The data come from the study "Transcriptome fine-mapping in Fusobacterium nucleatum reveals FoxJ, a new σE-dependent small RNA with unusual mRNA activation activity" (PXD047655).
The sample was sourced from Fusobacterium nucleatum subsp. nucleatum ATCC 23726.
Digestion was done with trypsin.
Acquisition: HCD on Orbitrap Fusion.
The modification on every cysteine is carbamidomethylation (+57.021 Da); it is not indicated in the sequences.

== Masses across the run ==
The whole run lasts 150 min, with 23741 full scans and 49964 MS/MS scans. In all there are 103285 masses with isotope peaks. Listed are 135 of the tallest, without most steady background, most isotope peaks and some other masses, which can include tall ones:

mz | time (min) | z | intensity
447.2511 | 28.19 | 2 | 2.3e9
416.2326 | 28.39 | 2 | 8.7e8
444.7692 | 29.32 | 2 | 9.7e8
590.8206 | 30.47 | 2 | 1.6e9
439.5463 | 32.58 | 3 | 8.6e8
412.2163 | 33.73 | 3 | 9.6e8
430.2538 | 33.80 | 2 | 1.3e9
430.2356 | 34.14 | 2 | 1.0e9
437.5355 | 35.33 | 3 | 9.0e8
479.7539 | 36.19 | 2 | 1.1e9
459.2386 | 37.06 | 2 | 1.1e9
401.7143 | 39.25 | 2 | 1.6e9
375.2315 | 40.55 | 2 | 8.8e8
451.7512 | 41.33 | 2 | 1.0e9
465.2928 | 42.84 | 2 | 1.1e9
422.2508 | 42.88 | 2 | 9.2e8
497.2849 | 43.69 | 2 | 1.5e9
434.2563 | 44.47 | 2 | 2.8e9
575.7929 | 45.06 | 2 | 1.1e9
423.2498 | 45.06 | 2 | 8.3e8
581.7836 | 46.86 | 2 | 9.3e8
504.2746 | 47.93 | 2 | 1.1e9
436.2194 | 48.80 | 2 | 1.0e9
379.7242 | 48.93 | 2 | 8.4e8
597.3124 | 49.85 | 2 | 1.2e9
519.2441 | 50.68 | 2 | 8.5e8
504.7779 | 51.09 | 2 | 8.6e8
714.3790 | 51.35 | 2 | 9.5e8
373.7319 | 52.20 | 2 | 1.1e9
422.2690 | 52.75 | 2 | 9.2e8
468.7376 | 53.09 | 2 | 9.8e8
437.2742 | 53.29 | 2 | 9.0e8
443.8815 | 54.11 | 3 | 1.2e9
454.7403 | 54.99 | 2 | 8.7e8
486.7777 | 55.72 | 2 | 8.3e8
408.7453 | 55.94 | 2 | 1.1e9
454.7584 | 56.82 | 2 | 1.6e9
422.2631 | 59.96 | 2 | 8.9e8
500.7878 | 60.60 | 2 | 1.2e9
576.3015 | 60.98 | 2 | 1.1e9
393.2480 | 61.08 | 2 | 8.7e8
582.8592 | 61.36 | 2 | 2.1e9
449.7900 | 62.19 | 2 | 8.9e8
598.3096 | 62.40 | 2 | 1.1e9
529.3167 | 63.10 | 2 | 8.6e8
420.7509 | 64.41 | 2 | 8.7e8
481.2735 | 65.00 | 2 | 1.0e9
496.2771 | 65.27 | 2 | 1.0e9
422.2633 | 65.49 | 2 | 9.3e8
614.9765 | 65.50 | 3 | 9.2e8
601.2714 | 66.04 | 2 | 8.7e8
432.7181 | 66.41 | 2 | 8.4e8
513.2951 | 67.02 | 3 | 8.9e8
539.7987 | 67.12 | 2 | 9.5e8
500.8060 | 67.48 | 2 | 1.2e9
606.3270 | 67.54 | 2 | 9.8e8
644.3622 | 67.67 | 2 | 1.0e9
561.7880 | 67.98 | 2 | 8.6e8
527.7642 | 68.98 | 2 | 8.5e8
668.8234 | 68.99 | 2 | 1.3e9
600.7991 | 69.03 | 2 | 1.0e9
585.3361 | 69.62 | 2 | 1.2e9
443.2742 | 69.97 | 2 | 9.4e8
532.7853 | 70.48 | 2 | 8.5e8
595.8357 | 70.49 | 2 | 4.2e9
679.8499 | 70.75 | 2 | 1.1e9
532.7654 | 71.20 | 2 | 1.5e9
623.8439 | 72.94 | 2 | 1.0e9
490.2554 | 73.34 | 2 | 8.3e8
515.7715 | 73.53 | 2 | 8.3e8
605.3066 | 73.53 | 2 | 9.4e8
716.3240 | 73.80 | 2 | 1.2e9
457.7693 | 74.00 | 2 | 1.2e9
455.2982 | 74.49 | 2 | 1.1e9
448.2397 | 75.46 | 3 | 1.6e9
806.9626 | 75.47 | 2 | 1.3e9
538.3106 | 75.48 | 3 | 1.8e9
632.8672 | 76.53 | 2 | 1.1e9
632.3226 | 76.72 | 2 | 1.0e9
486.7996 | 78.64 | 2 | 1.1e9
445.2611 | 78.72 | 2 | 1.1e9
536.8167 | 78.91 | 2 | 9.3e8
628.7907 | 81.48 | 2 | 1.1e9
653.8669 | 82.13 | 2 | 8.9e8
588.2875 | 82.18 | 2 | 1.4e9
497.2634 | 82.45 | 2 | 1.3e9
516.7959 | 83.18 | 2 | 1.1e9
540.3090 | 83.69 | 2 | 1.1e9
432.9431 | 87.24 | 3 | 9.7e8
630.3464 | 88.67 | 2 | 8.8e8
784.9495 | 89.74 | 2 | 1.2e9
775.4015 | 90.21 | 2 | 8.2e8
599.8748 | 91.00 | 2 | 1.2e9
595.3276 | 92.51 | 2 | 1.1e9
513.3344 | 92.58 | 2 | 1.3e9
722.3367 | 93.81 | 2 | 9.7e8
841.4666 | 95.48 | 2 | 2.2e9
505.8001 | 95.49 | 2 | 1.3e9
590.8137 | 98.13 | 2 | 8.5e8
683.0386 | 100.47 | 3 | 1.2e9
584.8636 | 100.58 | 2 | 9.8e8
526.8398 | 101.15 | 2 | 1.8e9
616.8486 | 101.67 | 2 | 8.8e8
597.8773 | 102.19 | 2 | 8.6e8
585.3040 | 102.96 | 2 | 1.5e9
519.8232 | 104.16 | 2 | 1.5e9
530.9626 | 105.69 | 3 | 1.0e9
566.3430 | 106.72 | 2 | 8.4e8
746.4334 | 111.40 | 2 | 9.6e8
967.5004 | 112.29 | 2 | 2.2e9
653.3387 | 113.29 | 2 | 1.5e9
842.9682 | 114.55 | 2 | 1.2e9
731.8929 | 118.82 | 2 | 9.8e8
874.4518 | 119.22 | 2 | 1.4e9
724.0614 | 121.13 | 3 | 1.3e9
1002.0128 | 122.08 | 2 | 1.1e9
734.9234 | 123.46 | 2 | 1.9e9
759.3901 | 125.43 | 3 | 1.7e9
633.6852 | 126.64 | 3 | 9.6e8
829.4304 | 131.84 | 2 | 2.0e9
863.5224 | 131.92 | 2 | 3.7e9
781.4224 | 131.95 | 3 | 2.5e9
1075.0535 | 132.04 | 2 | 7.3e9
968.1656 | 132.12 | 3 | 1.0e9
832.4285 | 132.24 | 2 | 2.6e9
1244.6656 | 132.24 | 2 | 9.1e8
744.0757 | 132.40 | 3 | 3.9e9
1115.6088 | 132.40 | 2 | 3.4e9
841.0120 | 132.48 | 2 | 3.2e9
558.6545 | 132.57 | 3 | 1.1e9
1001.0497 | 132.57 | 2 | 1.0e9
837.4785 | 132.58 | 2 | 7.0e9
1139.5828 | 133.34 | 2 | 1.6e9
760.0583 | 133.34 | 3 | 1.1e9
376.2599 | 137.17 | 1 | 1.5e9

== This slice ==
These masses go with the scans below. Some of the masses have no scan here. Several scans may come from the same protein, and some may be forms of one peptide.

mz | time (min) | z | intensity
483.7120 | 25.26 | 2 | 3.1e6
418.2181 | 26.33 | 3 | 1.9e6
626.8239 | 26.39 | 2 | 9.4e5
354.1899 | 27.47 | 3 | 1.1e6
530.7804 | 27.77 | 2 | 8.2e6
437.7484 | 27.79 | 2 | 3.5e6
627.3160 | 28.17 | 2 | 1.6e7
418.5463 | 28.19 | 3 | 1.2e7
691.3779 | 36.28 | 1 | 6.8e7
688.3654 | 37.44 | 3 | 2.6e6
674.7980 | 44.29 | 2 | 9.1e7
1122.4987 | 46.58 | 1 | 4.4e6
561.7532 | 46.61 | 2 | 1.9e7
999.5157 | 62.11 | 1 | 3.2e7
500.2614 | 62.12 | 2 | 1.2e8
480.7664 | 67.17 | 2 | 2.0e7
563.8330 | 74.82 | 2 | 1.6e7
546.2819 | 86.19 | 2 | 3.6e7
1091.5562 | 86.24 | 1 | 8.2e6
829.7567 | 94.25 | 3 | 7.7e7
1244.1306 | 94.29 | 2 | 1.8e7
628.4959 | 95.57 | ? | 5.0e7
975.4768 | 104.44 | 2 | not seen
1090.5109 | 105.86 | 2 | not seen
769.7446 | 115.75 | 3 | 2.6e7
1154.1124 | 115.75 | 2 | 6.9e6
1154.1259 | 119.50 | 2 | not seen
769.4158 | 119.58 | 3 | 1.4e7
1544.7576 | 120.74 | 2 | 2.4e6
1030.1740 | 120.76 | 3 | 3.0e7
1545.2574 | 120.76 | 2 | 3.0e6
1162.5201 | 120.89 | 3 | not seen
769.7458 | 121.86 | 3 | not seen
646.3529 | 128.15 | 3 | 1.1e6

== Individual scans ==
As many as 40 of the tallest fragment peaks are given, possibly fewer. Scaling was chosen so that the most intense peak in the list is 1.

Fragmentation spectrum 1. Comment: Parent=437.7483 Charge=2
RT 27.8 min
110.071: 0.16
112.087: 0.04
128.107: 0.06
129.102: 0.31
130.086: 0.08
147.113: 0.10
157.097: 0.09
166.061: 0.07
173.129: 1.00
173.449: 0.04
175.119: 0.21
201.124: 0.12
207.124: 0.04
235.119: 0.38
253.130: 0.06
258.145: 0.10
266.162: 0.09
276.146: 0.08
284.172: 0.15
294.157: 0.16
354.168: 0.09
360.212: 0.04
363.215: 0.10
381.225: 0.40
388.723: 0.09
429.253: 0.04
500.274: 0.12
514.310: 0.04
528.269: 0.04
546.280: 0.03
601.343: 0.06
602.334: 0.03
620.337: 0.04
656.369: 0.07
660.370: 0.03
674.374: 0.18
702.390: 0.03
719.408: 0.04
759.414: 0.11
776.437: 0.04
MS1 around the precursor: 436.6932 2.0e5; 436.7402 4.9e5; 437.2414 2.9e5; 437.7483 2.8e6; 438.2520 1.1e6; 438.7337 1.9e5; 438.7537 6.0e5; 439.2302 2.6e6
Leading candidate: SIGVHPHK
Chance of being right: 99%
Competing matches: -
Peak identities:
* 173.129 = a2
* 381.225 = y3
* 235.119 = int. HP
* 129.102 = y1-H2O
* 674.374 = y6
* 294.157 = int. GVH
* 110.071 = immonium H
* 284.172 = y2
* 201.124 = b2
* 500.274 = y4-H2O
* 363.215 = y3-H2O
* 258.145 = b3
* 147.113 = y1
* 157.097 = int. GV
* 266.162 = y2-H2O
* 130.086 = y1-NH3
* 207.124 = int. HP-CO

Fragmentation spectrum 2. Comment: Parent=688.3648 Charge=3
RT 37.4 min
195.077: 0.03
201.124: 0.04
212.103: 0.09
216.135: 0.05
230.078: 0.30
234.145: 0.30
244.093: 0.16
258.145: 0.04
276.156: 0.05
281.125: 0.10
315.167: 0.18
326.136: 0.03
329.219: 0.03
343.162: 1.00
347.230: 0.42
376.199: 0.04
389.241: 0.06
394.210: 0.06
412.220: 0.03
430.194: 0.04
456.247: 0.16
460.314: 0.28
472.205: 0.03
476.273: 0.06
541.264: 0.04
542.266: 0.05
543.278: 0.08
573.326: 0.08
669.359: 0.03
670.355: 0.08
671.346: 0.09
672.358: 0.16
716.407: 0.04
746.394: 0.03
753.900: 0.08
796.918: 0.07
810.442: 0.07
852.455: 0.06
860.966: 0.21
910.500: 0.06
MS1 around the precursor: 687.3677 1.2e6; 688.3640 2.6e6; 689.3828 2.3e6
Leading candidate: AGDVTIARPNQSHGLRNEK
Chance of being right: 90%
Competing matches: -
Peak identities:
* 343.162 = b4
* 860.966 = y15 2+
* 315.167 = a4
* 244.093 = b3
* 753.900 = y13 2+
* 810.442 = y14 2+
* 852.455 = y15-NH3 2+
* 910.500 = y16 2+
* 276.156 = y2
* 258.145 = y2-H2O
* 716.407 = y6

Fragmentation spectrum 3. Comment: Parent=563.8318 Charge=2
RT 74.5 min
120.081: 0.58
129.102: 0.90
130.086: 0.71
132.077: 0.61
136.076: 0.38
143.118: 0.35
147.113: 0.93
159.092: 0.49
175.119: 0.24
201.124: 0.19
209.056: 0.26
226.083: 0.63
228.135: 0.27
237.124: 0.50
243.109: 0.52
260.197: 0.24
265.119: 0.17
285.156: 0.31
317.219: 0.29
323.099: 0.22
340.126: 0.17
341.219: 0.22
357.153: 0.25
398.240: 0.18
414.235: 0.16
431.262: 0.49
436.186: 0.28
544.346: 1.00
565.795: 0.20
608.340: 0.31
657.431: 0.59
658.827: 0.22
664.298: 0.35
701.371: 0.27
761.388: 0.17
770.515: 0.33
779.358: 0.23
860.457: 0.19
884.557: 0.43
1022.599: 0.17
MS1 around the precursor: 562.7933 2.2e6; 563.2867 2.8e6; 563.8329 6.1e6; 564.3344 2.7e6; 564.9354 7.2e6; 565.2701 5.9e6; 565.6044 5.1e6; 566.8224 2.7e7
Leading candidate: NQNLILNGIK
Chance of being right: 99%
Competing matches: -
Peak identities:
* 544.346 = y5
* 147.113 = y1
* 129.102 = y1-H2O
* 130.086 = y1-NH3
* 226.083 = b2-NH3
* 657.431 = y6
* 243.109 = b2
* 431.262 = y4
* 884.557 = y8
* 770.515 = y7
* 285.156 = int. LNG
* 317.219 = y3
* 228.135 = int. NL
* 357.153 = b3
* 260.197 = y2
* 341.219 = int. NLI
* 398.240 = int. ILNG
* 340.126 = b3-NH3
* 414.235 = y4-NH3

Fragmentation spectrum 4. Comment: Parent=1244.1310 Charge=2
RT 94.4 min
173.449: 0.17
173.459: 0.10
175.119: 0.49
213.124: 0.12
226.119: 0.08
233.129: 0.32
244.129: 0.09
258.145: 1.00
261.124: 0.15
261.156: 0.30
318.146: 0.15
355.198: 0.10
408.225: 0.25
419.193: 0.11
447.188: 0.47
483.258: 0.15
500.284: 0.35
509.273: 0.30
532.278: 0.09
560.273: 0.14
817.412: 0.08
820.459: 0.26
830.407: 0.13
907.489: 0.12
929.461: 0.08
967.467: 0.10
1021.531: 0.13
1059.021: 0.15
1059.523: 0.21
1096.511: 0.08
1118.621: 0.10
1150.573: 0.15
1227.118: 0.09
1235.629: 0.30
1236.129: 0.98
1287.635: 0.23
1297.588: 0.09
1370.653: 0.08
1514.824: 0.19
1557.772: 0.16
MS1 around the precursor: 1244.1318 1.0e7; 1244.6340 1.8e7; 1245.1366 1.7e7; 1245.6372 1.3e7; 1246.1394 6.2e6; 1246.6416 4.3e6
Leading candidate: SGLLPYGEIGNVHENSPTLTFNK
Chance of being right: 99%
Competing matches: -
Peak identities:
* 258.145 = b3
* 447.188 = int. PYGE
* 233.129 = int. PY-CO
* 1235.629 = precursor-NH3 2+
* 261.156 = y2
* 509.273 = y4
* 820.459 = y7
* 408.225 = y3
* 1287.635 = y11
* 1059.523 = y19 2+ isotope
* 1557.772 = y14
* 261.124 = int. PY
* 318.146 = int. PYG
* 1150.573 = y10
* 1059.021 = y19 2+
* 560.273 = int. PYGEI
* 1021.531 = y9
* 907.489 = y8
* 244.129 = y2-NH3
* 817.412 = b8
Probably mixed in: QAGASVGCSRPVAETLQYLPLDR (2+, m/z 1244.64): y1 175.119, y4 500.284, y9 1118.621, b14 1370.653, y13 1514.824

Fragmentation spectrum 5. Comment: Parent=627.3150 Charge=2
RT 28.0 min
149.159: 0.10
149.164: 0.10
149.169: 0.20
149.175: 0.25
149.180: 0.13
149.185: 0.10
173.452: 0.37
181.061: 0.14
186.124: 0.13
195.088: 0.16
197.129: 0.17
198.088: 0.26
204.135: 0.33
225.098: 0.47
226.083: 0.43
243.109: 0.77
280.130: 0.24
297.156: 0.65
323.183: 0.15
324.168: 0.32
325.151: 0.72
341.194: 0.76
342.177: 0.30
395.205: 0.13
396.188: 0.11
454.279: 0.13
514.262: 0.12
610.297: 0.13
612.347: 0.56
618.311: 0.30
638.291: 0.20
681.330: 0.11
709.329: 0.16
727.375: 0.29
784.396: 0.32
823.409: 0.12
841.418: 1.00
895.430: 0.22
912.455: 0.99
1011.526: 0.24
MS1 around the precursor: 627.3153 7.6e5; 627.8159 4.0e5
Leading candidate: QNVAGGN[+0.9840]GTLHGK
Chance of being right: 99%
Competing matches: -
Peak identities:
* 841.418 = y9
* 912.455 = y10
* 243.109 = b2
* 341.194 = y3
* 325.151 = b3-NH3
* 612.347 = y6
* 225.098 = b2-H2O
* 226.083 = b2-NH3
* 204.135 = y2
* 324.168 = b3-H2O
* 784.396 = y8
* 618.311 = precursor-H2O 2+
* 342.177 = b3
* 727.375 = y7
* 1011.526 = y11
* 895.430 = b10-H2O
* 195.088 = int. HG
* 323.183 = y3-H2O
* 395.205 = b4-H2O
* 454.279 = y4
* 186.124 = y2-H2O
* 823.409 = y9-H2O
* 396.188 = b4-NH3

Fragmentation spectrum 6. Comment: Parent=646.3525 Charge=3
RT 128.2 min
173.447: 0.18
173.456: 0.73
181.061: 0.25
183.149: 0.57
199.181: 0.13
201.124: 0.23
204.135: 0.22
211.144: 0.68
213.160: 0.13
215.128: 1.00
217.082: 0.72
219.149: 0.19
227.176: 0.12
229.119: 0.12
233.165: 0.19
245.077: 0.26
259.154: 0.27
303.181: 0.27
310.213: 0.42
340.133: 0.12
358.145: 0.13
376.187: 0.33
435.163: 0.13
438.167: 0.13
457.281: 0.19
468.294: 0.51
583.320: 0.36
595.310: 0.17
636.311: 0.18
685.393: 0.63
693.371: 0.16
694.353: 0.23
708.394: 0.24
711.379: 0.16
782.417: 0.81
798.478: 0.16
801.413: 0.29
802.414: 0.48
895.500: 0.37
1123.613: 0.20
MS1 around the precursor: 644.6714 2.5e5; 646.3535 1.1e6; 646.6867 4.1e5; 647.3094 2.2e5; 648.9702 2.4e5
Leading candidate: DEPLVFLDIIAQN[+0.9840]HALK
Chance of being right: 85%
Competing matches: none of these 15%
Peak identities:
* 782.417 = y7
* 217.082 = a2
* 685.393 = int. PLVFLD
* 468.294 = y4
* 310.213 = int. PLV
* 895.500 = y8
* 583.320 = y5
* 376.187 = int. FLD
* 245.077 = b2
* 694.353 = y6-NH3
* 1123.613 = y10
* 457.281 = int. PLVF
* 711.379 = y6

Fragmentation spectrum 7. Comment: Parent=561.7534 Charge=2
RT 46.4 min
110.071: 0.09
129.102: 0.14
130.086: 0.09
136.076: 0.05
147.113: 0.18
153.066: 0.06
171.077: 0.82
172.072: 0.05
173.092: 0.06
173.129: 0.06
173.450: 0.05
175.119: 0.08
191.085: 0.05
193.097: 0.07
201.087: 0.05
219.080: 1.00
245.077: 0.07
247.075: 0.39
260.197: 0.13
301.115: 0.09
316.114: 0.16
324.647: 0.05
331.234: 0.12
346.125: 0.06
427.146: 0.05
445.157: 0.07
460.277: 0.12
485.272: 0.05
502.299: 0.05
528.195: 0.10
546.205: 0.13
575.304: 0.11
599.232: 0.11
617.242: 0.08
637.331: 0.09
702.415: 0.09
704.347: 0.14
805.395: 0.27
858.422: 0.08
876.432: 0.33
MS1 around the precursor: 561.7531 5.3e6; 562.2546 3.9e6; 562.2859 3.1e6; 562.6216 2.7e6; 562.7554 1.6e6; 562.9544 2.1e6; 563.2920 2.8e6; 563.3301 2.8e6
Leading candidate: DMATEDEAIK
Chance of being right: 95%
Competing matches: -
Peak identities:
* 219.080 = a2
* 247.075 = b2
* 876.432 = y8
* 805.395 = y7
* 147.113 = y1
* 316.114 = int. DEA
* 704.347 = y6
* 129.102 = y1-H2O
* 260.197 = y2
* 460.277 = y4
* 331.234 = y3
* 575.304 = y5
* 130.086 = y1-NH3
* 858.422 = y8-H2O
* 245.077 = int. ED
* 445.157 = int. EDEA
* 173.092 = int. AT
* 346.125 = int. TED
* 201.087 = int. EA

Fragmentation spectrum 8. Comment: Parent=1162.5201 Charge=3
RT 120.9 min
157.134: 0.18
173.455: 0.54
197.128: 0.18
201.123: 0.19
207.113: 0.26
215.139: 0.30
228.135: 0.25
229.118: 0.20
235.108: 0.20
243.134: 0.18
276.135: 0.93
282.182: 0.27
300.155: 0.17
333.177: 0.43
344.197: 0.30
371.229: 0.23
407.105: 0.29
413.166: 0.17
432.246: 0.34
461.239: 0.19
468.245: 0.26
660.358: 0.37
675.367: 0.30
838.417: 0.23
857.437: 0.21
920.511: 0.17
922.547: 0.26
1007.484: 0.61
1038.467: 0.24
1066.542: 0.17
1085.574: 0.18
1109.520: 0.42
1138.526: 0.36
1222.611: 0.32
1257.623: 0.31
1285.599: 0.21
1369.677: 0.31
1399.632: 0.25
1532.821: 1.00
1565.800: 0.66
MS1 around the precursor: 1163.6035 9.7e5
Leading candidate: no confident match

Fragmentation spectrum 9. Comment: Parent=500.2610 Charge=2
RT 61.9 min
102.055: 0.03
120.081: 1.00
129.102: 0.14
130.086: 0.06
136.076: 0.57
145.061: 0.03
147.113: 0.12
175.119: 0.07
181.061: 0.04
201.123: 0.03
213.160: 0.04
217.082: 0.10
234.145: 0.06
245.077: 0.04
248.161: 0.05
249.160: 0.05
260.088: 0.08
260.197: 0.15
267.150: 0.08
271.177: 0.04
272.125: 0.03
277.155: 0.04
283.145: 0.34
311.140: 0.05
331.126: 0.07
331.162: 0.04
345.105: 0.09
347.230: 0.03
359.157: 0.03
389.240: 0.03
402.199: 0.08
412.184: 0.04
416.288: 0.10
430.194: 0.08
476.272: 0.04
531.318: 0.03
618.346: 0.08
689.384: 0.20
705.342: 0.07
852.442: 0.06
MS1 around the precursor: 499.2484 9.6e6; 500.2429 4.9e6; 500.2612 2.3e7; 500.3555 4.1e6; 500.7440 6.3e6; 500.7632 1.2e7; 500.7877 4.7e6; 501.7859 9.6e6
Leading candidate: FYASDGVLK
Chance of being right: 99%
Competing matches: -
Peak identities:
* 120.081 = immonium F
* 136.076 = immonium Y
* 283.145 = a2
* 689.384 = y7
* 260.197 = y2
* 129.102 = y1-H2O
* 147.113 = y1
* 416.288 = y4
* 618.346 = y6
* 260.088 = int. SDG
* 331.126 = int. ASDG
* 130.086 = y1-NH3
* 852.442 = y8
* 311.140 = b2
* 213.160 = int. VL
* 359.157 = int. SDGV
* 272.125 = int. DGV
* 531.318 = y5

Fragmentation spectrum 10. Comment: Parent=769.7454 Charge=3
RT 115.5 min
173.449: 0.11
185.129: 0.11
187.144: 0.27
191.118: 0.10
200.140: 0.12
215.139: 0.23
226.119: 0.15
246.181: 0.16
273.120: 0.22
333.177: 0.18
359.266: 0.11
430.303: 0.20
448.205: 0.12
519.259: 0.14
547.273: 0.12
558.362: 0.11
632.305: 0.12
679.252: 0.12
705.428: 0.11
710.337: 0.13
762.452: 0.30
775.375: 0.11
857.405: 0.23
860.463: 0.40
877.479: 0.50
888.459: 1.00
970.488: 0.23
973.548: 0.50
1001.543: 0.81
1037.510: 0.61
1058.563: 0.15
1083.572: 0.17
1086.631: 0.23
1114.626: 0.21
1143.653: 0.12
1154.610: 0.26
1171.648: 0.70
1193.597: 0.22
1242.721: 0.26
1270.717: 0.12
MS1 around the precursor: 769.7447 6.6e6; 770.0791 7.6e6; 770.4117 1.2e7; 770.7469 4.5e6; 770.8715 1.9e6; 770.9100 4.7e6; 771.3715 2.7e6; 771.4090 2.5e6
Leading candidate: AFLDRDGLILGVCN[+0.9840]GFQALVK
Chance of being right: 98%
Competing matches: -
Peak identities:
* 888.459 = b8
* 1001.543 = b9
* 1171.648 = b11
* 1037.510 = y9
* 973.548 = a9
* 877.479 = y8
* 860.463 = a8
* 762.452 = y7
* 1242.721 = a12
* 1086.631 = a10
* 1193.597 = y11
* 1114.626 = b10
* 430.303 = y4
* 246.181 = y2
* 519.259 = y9 2+
* 1270.717 = b12
* 1143.653 = a11
* 775.375 = b7
* 558.362 = y5
* 185.129 = int. AL
* 359.266 = y3
* 705.428 = y6
* 191.118 = a2

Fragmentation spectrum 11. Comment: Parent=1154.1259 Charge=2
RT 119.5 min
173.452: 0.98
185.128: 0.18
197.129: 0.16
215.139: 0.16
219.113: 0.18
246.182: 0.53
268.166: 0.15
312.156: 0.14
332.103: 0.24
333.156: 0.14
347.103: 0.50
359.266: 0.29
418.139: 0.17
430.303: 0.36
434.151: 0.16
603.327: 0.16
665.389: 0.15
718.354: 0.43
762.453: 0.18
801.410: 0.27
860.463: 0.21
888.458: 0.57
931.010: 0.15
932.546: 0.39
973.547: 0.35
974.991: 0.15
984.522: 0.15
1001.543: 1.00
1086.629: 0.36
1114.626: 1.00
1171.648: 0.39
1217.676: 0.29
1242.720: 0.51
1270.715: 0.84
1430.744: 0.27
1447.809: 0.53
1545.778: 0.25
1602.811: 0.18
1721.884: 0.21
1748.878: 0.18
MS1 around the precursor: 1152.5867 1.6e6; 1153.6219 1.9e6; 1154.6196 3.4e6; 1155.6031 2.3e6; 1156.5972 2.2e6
Leading candidate: AFLDRDGLILGVCNGFQALVK selected as M+1
Chance of being right: 65%
Competing matches: AFLDRDGLILGVCN[+0.9840]GFQALVK 35%
Peak identities (first sequence):
* 1114.626 = b10
* 1001.543 = b9
* 1270.715 = b12
* 888.458 = b8
* 246.182 = y2
* 1242.720 = a12
* 718.354 = b6
* 1171.648 = b11
* 1086.629 = a10
* 430.303 = y4
* 973.547 = a9
* 359.266 = y3
* 801.410 = b15 2+
* 1430.744 = b13
* 332.103 = int. CNG
* 860.463 = a8
* 219.113 = b2
* 1748.878 = b16
* 762.453 = y7
* 185.128 = int. AL
* 603.327 = b5
* 984.522 = b9-NH3
* 333.156 = int. GFQ

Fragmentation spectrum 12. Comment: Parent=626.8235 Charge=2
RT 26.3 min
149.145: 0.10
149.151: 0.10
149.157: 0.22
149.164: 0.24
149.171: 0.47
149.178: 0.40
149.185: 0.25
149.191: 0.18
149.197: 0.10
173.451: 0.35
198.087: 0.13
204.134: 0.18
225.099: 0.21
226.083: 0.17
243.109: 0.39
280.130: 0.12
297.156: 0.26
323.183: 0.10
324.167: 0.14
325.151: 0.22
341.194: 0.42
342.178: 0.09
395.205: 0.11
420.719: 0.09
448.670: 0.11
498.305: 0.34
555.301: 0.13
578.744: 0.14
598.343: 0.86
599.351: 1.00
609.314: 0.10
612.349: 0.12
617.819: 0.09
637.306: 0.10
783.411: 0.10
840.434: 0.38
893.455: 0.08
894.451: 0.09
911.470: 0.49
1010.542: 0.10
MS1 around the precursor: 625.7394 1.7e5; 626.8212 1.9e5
Against scan 5, this peptide measures about 0.98 Da lighter. Shared peaks include scan 5's b2, b3, y2, y3 and y6. Shifted by that mass: scan 5's y8 to 783.411, y9 to 840.434, y10 to 911.470, y11 to 1010.542.
Leading candidate: QNVAGGNGTLHGK
Chance of being right: 99%
Competing matches: -
Peak identities:
* 911.470 = y10
* 341.194 = y3
* 243.109 = b2
* 840.434 = y9
* 325.151 = b3-NH3
* 225.099 = b2-H2O
* 204.134 = y2
* 226.083 = b2-NH3
* 324.167 = b3-H2O
* 612.349 = y6
* 395.205 = b4-H2O
* 323.183 = y3-H2O
* 783.411 = y8
* 1010.542 = y11
* 894.451 = b10-H2O
* 342.178 = b3
* 617.819 = precursor-H2O 2+
* 420.719 = y9 2+
* 893.455 = y10-H2O

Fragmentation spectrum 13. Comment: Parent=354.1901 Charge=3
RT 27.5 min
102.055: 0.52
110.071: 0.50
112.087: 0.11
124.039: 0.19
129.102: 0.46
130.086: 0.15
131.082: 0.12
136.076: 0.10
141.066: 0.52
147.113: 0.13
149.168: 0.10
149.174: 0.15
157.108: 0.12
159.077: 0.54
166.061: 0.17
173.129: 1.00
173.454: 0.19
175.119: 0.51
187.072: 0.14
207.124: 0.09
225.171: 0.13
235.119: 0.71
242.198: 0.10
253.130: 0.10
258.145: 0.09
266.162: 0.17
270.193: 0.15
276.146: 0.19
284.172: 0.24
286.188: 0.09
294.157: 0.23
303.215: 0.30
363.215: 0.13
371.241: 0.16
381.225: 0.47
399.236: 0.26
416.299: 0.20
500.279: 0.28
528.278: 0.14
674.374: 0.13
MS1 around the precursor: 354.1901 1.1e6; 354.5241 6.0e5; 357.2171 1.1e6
Compared with scan 1, this peptide measures about 186.07 Da heavier. The peaks in common include scan 1's y1, y2, y3 and y6.
Leading candidate: GESIGVHPHK
Chance of being right: 99%
Competing matches: -
Peak identities:
* 159.077 = a2
* 102.055 = immonium E
* 110.071 = immonium H
* 381.225 = y3
* 129.102 = y1-H2O
* 284.172 = y2
* 294.157 = int. GVH
* 266.162 = y2-H2O
* 130.086 = y1-NH3
* 187.072 = b2
* 363.215 = y3-H2O
* 147.113 = y1
* 674.374 = y6
* 258.145 = int. SIG

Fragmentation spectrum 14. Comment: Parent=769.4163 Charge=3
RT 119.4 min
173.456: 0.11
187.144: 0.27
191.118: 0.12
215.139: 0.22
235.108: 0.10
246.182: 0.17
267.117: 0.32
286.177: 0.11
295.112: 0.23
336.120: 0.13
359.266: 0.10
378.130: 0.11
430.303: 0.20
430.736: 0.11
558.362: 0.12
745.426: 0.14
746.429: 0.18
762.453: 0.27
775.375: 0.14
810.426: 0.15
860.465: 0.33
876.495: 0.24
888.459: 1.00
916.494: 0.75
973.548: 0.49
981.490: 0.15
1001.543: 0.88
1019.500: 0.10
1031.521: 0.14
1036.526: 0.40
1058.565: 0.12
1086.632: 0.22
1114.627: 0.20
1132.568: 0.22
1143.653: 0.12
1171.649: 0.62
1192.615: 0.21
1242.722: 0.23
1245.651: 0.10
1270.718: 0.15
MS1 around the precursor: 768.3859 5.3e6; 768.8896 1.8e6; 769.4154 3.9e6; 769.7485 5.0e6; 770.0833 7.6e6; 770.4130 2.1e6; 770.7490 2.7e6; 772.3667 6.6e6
Against scan 10, this peptide measures about 0.99 Da lighter. Recurring here: that scan's b10, b11, b12, y2, y3, y4, y5 and y7. Shifted by that mass: that scan's y8 to 876.495, y9 to 1036.526, y11 to 1192.615.
Leading candidate: AFLDRDGLILGVCNGFQALVK
Chance of being right: 99%
Competing matches: -
Peak identities:
* 888.459 = b8
* 1001.543 = b9
* 1171.649 = b11
* 973.548 = a9
* 1036.526 = y9
* 860.465 = a8
* 762.453 = y7
* 876.495 = y8
* 1242.722 = a12
* 1086.632 = a10
* 1192.615 = y11
* 1114.627 = b10
* 430.303 = y4
* 246.182 = y2
* 1270.718 = b12
* 775.375 = b7
* 745.426 = y7-NH3
* 558.362 = y5
* 1143.653 = a11
* 191.118 = a2
* 1019.500 = y9-NH3
* 359.266 = y3

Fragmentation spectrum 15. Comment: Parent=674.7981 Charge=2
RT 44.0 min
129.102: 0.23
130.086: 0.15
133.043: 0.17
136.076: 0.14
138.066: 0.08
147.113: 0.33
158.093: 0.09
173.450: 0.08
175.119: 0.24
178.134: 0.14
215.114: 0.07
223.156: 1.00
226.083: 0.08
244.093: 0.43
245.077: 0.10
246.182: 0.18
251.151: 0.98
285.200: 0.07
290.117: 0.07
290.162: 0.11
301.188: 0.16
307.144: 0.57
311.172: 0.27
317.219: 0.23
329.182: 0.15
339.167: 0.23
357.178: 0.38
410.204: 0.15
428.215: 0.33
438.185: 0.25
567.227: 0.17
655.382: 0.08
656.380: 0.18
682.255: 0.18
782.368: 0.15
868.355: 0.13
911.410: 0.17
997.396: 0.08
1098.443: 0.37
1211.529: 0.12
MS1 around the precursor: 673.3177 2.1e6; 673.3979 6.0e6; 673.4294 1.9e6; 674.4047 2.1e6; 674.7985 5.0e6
Leading candidate: HLTESVDEMCK
Chance of being right: 99%
Competing matches: -
Peak identities:
* 223.156 = a2
* 251.151 = b2
* 307.144 = y2
* 1098.443 = y9
* 147.113 = y1
* 438.185 = y3
* 129.102 = y1-H2O
* 682.255 = y5
* 911.410 = b8
* 567.227 = y4
* 133.043 = immonium C(cam)
* 782.368 = b7
* 130.086 = y1-NH3
* 868.355 = y7
* 1211.529 = y10
* 245.077 = int. DE
* 997.396 = y8
* 290.117 = y2-NH3

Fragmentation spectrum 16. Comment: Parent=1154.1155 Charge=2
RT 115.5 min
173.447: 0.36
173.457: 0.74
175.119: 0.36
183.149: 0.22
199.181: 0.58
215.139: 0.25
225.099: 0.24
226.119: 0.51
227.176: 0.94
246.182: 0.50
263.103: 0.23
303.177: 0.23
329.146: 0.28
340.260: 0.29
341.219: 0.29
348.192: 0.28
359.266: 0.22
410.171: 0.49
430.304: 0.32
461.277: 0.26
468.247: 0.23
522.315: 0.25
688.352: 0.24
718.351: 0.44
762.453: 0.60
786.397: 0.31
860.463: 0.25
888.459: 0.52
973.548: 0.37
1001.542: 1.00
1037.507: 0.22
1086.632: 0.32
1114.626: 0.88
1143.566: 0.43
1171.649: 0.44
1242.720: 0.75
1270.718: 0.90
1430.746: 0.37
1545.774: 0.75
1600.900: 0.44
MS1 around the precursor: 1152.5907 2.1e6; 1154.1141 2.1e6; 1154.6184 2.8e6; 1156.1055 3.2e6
The same neutral mass as scan 10, at another charge and at about the same time. Recurring here: that scan's b10, b11, b12, y2, y3, y4, y7 and y9.
Leading candidate: AFLDRDGLILGVCN[+0.9840]GFQALVK
Chance of being right: 99%
Competing matches: -
Peak identities:
* 1001.542 = b9
* 227.176 = int. LI
* 1270.718 = b12
* 1114.626 = b10
* 1545.774 = b14
* 1242.720 = a12
* 762.453 = y7
* 199.181 = int. LI-CO
* 888.459 = b8
* 246.182 = y2
* 1171.649 = b11
* 718.351 = b6
* 1430.746 = b13
* 973.548 = a9
* 1086.632 = a10
* 430.304 = y4
* 340.260 = int. LIL
* 860.463 = a8
* 359.266 = y3
* 1037.507 = y9

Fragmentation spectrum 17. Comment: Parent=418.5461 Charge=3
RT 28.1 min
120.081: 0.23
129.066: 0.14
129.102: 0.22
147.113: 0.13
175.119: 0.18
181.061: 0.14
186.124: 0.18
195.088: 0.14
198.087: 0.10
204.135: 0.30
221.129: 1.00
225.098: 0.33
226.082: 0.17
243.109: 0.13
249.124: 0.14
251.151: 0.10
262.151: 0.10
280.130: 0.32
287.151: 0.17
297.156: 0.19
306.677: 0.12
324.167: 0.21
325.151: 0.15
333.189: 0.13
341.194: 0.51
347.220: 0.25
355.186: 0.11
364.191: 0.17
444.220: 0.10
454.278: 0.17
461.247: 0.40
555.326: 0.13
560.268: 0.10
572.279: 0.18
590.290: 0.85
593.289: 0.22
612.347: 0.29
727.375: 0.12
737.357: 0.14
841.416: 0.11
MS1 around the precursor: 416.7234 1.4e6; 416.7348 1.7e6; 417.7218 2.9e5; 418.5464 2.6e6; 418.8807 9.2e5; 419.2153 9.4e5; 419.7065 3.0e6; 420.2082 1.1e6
The same neutral mass as scan 5, at another charge and at about the same time. The peaks in common include that scan's b2, y2, y3, y4, y6, y7 and y9.
Leading candidate: QNVAGGN[+0.9840]GTLHGK
Chance of being right: 99%
Competing matches: -
Peak identities:
* 341.194 = y3
* 225.098 = b2-H2O
* 204.135 = y2
* 612.347 = y6
* 129.102 = y1-H2O
* 324.167 = b3-H2O
* 186.124 = y2-H2O
* 226.082 = b2-NH3
* 364.191 = y7 2+
* 454.278 = y4
* 325.151 = b3-NH3
* 147.113 = y1
* 555.326 = y5
* 243.109 = b2
* 306.677 = y6 2+
* 727.375 = y7
* 355.186 = y7-H2O 2+
* 841.416 = y9

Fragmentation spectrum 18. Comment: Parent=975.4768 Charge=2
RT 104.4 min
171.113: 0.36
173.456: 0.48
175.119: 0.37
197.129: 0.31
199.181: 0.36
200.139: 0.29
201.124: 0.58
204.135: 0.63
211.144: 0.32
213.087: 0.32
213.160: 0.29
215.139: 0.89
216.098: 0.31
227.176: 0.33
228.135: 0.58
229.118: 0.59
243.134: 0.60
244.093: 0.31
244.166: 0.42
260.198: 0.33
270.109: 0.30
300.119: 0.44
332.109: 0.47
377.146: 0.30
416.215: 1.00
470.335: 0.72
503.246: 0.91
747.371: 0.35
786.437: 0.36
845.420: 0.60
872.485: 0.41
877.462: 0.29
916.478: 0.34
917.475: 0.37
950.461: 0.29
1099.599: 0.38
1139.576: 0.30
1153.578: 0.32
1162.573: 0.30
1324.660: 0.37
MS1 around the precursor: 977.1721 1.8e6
Leading candidate: FNPNGSSFAIEGIISPDGK
Chance of being right: 85%
Competing matches: none of these 15%
Peak identities:
* 416.215 = y4
* 503.246 = y5
* 204.135 = y2
* 1099.599 = y11
* 786.437 = y8

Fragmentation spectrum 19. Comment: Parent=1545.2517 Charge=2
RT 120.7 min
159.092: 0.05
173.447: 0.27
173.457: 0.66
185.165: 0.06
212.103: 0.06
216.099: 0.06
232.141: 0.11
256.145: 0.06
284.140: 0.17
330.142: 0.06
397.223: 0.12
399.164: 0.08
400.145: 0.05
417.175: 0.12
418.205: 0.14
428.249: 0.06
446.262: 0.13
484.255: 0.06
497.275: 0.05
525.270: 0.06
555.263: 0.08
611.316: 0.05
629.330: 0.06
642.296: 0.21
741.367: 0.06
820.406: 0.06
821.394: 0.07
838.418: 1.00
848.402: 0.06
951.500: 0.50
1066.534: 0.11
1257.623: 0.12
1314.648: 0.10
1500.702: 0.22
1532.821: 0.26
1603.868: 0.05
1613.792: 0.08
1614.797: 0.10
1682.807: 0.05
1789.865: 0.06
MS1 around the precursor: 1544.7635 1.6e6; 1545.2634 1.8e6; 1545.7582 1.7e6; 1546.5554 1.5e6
Leading candidate: IVTNNSPWLSSFEIGETFDIPVSHGEGR selected as M+1
Chance of being right: 90%
Competing matches: -
Peak identities:
* 838.418 = y8
* 951.500 = y9
* 1500.702 = y14
* 642.296 = y6
* 284.140 = int. PW
* 418.205 = y4
* 417.175 = int. TNNS
* 397.223 = int. PWL
* 1066.534 = y10
* 232.141 = y2
* 1614.797 = y15 isotope
* 1314.648 = y12
* 1613.792 = y15
* 555.263 = y5
* 821.394 = y8-NH3
* 484.255 = int. SPWL
* 216.099 = int. TN
* 185.165 = a2
* 256.145 = int. PW-CO
* 741.367 = y7
* 525.270 = b5-NH3
* 629.330 = b6
* 428.249 = b4
* 330.142 = int. TNN
* 820.406 = y8-H2O
* 159.092 = immonium W
* 611.316 = b6-H2O

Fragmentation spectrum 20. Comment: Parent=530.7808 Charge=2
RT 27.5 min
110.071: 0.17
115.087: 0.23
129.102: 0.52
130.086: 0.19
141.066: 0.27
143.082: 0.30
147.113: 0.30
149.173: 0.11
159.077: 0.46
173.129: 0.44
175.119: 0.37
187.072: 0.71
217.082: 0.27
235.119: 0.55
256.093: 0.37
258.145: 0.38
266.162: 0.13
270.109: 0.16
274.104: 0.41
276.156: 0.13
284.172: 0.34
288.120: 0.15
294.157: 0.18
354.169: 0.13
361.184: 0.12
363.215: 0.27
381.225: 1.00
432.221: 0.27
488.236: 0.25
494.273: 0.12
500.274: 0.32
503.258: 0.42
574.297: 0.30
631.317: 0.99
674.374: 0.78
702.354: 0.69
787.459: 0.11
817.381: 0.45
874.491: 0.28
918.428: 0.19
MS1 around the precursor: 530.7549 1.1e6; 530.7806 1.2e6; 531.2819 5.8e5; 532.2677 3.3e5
The same neutral mass as scan 13, at another charge and at about the same time. Recurring here: scan 13's b2, y1, y2, y3 and y6.
Leading candidate: GESIGVHPHK
Chance of being right: 99%
Competing matches: -
Peak identities:
* 381.225 = y3
* 674.374 = y6
* 187.072 = b2
* 129.102 = y1-H2O
* 159.077 = a2
* 274.104 = b3
* 258.145 = int. SIG
* 256.093 = b3-H2O
* 284.172 = y2
* 500.274 = y4-H2O
* 147.113 = y1
* 874.491 = y8
* 363.215 = y3-H2O
* 130.086 = y1-NH3
* 294.157 = int. GVH
* 110.071 = immonium H
* 266.162 = y2-H2O
* 787.459 = y7
Probably mixed in: AATDAGAAAADR (2+, m/z 530.75): b2 143.082, y1 175.119, y3 361.184, y4 432.221, y5 503.258, y6 574.297, y7 631.317, y8 702.354, y9 817.381, y10 918.428

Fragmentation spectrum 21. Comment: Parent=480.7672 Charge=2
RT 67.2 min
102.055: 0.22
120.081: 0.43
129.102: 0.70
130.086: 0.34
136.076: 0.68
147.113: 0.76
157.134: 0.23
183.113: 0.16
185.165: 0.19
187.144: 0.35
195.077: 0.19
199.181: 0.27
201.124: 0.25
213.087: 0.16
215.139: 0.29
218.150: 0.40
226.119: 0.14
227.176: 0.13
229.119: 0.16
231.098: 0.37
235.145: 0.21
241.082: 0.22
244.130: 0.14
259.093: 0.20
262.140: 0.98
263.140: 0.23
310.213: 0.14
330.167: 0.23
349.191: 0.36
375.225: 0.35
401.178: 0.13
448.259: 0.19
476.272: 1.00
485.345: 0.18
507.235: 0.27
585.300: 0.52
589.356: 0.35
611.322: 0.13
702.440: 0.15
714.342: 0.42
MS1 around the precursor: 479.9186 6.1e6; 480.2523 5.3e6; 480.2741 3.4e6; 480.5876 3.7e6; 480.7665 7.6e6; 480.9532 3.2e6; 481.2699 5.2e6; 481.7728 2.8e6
Leading candidate: EELITLDK
Chance of being right: 99%
Competing matches: -
Peak identities:
* 476.272 = y4
* 262.140 = y2
* 147.113 = y1
* 129.102 = y1-H2O
* 231.098 = a2
* 375.225 = y3
* 589.356 = y5
* 130.086 = y1-NH3
* 330.167 = int. TLD
* 102.055 = a1
* 241.082 = b2-H2O
* 259.093 = b2
* 702.440 = y6
* 244.130 = y2-H2O
Probably mixed in: ALREDELYVMAK (3+, m/z 479.92): y2 218.150, y3 349.191, y4 448.259, b5 585.300, y5 611.322, b6 714.342

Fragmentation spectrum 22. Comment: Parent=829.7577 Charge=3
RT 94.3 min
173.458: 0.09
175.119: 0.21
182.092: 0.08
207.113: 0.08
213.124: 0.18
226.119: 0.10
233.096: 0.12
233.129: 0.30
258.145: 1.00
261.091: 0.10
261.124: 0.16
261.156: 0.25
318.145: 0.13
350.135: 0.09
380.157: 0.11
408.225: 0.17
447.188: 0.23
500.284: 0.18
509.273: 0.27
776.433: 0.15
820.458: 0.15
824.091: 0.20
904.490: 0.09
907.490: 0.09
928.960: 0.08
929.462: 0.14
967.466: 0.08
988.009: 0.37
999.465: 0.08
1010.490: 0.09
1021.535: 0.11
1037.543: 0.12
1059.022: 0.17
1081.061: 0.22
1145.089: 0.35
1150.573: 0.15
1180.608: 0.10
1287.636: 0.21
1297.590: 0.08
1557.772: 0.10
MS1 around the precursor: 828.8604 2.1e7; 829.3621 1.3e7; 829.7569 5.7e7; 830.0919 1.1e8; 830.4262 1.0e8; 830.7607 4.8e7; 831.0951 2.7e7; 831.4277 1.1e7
Same neutral mass as scan 4, at another charge and at about the same time. The peaks in common include that scan's y4, y7, y8, y9, y10, y11, y14 and y19 2+.
Leading candidate: SGLLPYGEIGNVHENSPTLTFNK
Chance of being right: 99%
Competing matches: -
Peak identities:
* 258.145 = b3
* 233.129 = int. PY-CO
* 509.273 = y4
* 261.156 = y2
* 447.188 = int. PYGE
* 1287.636 = y11
* 408.225 = y3
* 1059.022 = y19 2+
* 261.124 = int. PY
* 820.458 = y7
* 1150.573 = y10
* 929.462 = y17 2+ isotope
* 318.145 = int. PYG
* 1021.535 = y9
* 1557.772 = y14
* 907.490 = y8
* 350.135 = int. YGE
* 1010.490 = y18 2+
* 928.960 = y17 2+

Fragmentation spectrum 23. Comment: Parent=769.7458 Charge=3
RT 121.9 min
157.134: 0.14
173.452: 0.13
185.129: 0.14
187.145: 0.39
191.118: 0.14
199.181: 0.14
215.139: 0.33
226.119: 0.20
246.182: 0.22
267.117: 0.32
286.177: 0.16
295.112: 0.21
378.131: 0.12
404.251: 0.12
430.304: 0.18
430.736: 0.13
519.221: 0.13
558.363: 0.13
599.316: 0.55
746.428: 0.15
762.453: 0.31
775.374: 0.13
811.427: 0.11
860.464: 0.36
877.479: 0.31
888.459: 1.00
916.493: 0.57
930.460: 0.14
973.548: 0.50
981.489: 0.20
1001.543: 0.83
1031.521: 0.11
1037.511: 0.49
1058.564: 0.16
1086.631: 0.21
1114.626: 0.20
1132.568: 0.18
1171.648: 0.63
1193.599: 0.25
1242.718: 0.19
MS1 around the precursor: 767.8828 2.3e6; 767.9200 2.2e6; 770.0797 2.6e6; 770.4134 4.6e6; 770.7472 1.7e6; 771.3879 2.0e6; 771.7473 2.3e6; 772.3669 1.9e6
The same neutral mass as scan 16, in a different charge state, but 6 min later. The peaks in common include scan 16's b8, b9, b10, b11, y2, y4, y7 and y9.
Leading candidate: AFLDRDGLILGVCN[+0.9840]GFQALVK
Chance of being right: 98%
Competing matches: -
Peak identities:
* 888.459 = b8
* 1001.543 = b9
* 1171.648 = b11
* 973.548 = a9
* 1037.511 = y9
* 860.464 = a8
* 877.479 = y8
* 762.453 = y7
* 1193.599 = y11
* 246.182 = y2
* 1086.631 = a10
* 1114.626 = b10
* 430.304 = y4
* 157.134 = int. AL-CO
* 191.118 = a2
* 185.129 = int. AL
* 930.460 = b17-H2O 2+
* 775.374 = b7
* 558.363 = y5
* 1031.521 = b19 2+

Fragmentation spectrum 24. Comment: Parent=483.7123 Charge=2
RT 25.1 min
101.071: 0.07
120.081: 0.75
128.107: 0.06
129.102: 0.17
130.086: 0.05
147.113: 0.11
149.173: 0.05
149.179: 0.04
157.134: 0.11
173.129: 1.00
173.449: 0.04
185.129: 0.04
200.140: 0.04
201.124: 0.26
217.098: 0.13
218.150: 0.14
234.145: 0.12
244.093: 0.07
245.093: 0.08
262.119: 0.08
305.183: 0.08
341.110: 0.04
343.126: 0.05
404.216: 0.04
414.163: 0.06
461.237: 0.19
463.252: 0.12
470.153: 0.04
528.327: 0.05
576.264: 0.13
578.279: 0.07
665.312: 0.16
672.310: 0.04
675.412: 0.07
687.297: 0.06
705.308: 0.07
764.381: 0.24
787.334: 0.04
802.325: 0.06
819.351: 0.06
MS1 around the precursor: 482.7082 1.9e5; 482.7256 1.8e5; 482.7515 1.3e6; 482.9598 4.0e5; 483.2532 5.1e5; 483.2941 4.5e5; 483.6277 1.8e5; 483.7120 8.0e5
Leading candidate: FNEN[+0.9840]GGEAK
Chance of being right: 99%
Competing matches: -
Peak identities:
* 120.081 = immonium F
* 201.124 = y2-NH3
* 461.237 = y5
* 129.102 = y1-H2O
* 218.150 = y2
* 576.264 = y6
* 147.113 = y1
* 262.119 = b2
* 245.093 = b2-NH3
* 705.308 = y7
* 244.093 = int. NE
* 687.297 = y7-H2O
* 802.325 = y8-NH3
* 819.351 = y8
* 130.086 = y1-NH3
* 200.140 = y2-H2O
* 404.216 = y4

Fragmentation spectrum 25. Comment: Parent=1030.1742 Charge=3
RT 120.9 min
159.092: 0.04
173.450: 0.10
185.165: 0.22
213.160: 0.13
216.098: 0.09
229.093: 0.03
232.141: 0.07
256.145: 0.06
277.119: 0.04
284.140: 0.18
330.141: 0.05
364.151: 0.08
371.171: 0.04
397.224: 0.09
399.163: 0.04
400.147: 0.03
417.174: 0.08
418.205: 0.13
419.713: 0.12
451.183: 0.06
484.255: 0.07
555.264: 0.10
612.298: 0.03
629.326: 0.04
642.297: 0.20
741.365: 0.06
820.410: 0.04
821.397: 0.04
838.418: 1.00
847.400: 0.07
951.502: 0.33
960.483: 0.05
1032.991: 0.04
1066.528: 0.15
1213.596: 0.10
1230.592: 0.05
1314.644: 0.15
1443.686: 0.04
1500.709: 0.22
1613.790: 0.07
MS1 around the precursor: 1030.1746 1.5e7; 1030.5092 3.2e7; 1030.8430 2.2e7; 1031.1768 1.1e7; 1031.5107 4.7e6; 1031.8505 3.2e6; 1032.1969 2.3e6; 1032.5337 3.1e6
Leading candidate: IVTNNSPWLSSFEIGETFDIPVSHGEGR
Chance of being right: 99%
Competing matches: -
Peak identities:
* 838.418 = y8
* 951.502 = y9
* 1500.709 = y14
* 185.165 = a2
* 642.297 = y6
* 284.140 = int. PW
* 1314.644 = y12
* 1066.528 = y10
* 418.205 = y4
* 213.160 = b2
* 419.713 = y8 2+
* 1213.596 = y11
* 555.264 = y5
* 397.224 = int. PWL
* 216.098 = int. TN
* 364.151 = int. SFE
* 417.174 = int. TNNS
* 1613.790 = y15
* 232.141 = y2
* 484.255 = int. SPWL
* 256.145 = int. PW-CO
* 741.365 = y7
* 451.183 = int. SSFE
* 330.141 = int. TNN
* 1230.592 = y22 2+
* 1443.686 = y13
* 629.326 = b6
* 277.119 = int. FE
* 371.171 = int. SPW
* 820.410 = y8-H2O
* 821.397 = y8-NH3
* 159.092 = immonium W
* 229.093 = int. NN
* 612.298 = b6-NH3

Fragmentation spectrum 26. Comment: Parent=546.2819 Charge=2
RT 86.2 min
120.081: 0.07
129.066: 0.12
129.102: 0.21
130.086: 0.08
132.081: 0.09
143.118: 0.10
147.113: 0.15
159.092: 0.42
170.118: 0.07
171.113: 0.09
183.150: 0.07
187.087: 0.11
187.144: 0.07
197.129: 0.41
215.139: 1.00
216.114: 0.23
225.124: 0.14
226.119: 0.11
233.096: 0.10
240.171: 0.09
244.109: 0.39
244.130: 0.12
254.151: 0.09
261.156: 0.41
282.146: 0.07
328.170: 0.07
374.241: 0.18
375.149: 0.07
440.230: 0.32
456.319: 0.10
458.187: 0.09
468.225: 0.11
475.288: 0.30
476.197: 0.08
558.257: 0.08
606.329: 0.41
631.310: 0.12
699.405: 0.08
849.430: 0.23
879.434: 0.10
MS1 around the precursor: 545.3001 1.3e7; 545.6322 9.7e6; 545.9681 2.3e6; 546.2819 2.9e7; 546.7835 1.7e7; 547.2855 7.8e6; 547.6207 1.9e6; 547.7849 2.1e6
Leading candidate: EIGWMTLNK
Chance of being right: 99%
Competing matches: -
Peak identities:
* 215.139 = a2
* 159.092 = immonium W
* 261.156 = y2
* 606.329 = y5
* 244.109 = int. GW
* 475.288 = y4
* 849.430 = y7
* 216.114 = int. GW-CO
* 129.102 = y1-H2O
* 374.241 = y3
* 147.113 = y1
* 225.124 = b2-H2O
* 244.130 = y2-NH3
* 468.225 = b4-H2O
* 143.118 = int. IG-CO
* 233.096 = int. MT
* 171.113 = int. IG
* 476.197 = int. GWMT
* 130.086 = y1-NH3
* 282.146 = b3-H2O
* 375.149 = int. GWM

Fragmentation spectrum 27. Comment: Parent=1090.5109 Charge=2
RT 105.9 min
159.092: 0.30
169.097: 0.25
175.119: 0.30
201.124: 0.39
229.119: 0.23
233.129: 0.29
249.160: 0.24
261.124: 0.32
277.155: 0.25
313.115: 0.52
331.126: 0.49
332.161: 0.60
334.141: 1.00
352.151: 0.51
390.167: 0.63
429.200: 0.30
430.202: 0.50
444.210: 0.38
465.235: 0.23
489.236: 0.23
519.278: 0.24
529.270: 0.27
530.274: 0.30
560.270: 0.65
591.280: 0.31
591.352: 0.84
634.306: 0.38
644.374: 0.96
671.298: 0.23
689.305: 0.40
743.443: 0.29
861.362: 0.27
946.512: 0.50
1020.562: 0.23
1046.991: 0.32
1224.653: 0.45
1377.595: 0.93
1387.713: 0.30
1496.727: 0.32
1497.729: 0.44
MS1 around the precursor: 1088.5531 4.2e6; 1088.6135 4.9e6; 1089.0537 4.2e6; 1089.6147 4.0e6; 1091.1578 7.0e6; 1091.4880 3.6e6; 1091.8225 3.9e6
Leading candidate: N[+0.9840]SQIFVLPGGFSAGDEPDGSGK
Chance of being right: 85%
Competing matches: NSQ[+0.9840]IFVLPGGFSAGDEPDGSGK 5%
Peak identities (first sequence):
* 1377.595 = y15
* 560.270 = y6
* 313.115 = b3-H2O
* 331.126 = b3
* 444.210 = b4
* 591.280 = b5
* 861.362 = y9
* 671.298 = y7-H2O

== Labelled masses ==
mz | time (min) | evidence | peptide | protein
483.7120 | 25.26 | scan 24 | FNEN[+0.9840]GGEAK | purL
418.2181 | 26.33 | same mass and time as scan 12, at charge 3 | QNVAGGNGTLHGK | pmi
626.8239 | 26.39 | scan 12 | QNVAGGNGTLHGK | pmi
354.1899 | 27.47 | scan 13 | GESIGVHPHK | pmi
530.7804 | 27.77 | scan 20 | GESIGVHPHK | pmi
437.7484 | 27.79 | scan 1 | SIGVHPHK | pmi
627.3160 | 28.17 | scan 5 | QNVAGGN[+0.9840]GTLHGK | pmi
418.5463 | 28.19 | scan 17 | QNVAGGN[+0.9840]GTLHGK | pmi
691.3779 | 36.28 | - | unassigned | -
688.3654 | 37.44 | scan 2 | AGDVTIARPNQSHGLRNEK | pmi
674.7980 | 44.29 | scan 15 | HLTESVDEMCK | purL
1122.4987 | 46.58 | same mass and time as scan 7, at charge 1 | DMATEDEAIK | pmi
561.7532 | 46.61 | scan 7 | DMATEDEAIK | pmi
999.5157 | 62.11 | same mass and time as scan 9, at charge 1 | FYASDGVLK | purL
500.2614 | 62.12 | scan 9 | FYASDGVLK | purL
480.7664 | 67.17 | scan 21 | EELITLDK | pmi
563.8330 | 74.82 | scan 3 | NQNLILNGIK | purL
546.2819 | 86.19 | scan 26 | EIGWMTLNK | pmi
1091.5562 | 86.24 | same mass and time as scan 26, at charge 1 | EIGWMTLNK | pmi
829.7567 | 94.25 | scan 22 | SGLLPYGEIGNVHENSPTLTFNK | purL
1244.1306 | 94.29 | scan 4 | SGLLPYGEIGNVHENSPTLTFNK | purL
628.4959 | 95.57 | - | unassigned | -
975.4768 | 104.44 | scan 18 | FNPNGSSFAIEGIISPDGK | purL
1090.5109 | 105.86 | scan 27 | N[+0.9840]SQIFVLPGGFSAGDEPDGSGK (site uncertain) | purL
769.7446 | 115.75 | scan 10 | AFLDRDGLILGVCN[+0.9840]GFQALVK | purL
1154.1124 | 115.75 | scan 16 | AFLDRDGLILGVCN[+0.9840]GFQALVK | purL
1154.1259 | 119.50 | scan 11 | AFLDRDGLILGVCNGFQALVK selected as M+1 (uncertain) | purL
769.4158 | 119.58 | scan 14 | AFLDRDGLILGVCNGFQALVK | purL
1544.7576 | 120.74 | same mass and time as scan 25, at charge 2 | IVTNNSPWLSSFEIGETFDIPVSHGEGR | purL
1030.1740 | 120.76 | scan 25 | IVTNNSPWLSSFEIGETFDIPVSHGEGR | purL
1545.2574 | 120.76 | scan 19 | IVTNNSPWLSSFEIGETFDIPVSHGEGR selected as M+1 | purL
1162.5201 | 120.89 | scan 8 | unassigned | -
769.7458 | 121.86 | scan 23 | AFLDRDGLILGVCN[+0.9840]GFQALVK | purL
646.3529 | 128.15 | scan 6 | DEPLVFLDIIAQN[+0.9840]HALK | pmi

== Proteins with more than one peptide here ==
- Scans 1, 2, 5, 6, 7, 12, 13, 17, 20, 21 and 26: 8 peptides of Cupin domain protein (pmi, D5RFS1). These scans cover residues 36-56, 62-90 and 117-152 of its 155 residues.
- Scans 3, 4, 9, 10, 11, 14, 15, 16, 18, 19, 22, 23, 24, 25 and 27: 9 peptides of Phosphoribosylformylglycinamidine synthase (purL, D5RA32). These scans cover residues 1007-1015, 1026-1036, 1040-1061, 1078-1121, 1134-1170, 1195-1213 and 1237-1246 of its 1249 residues.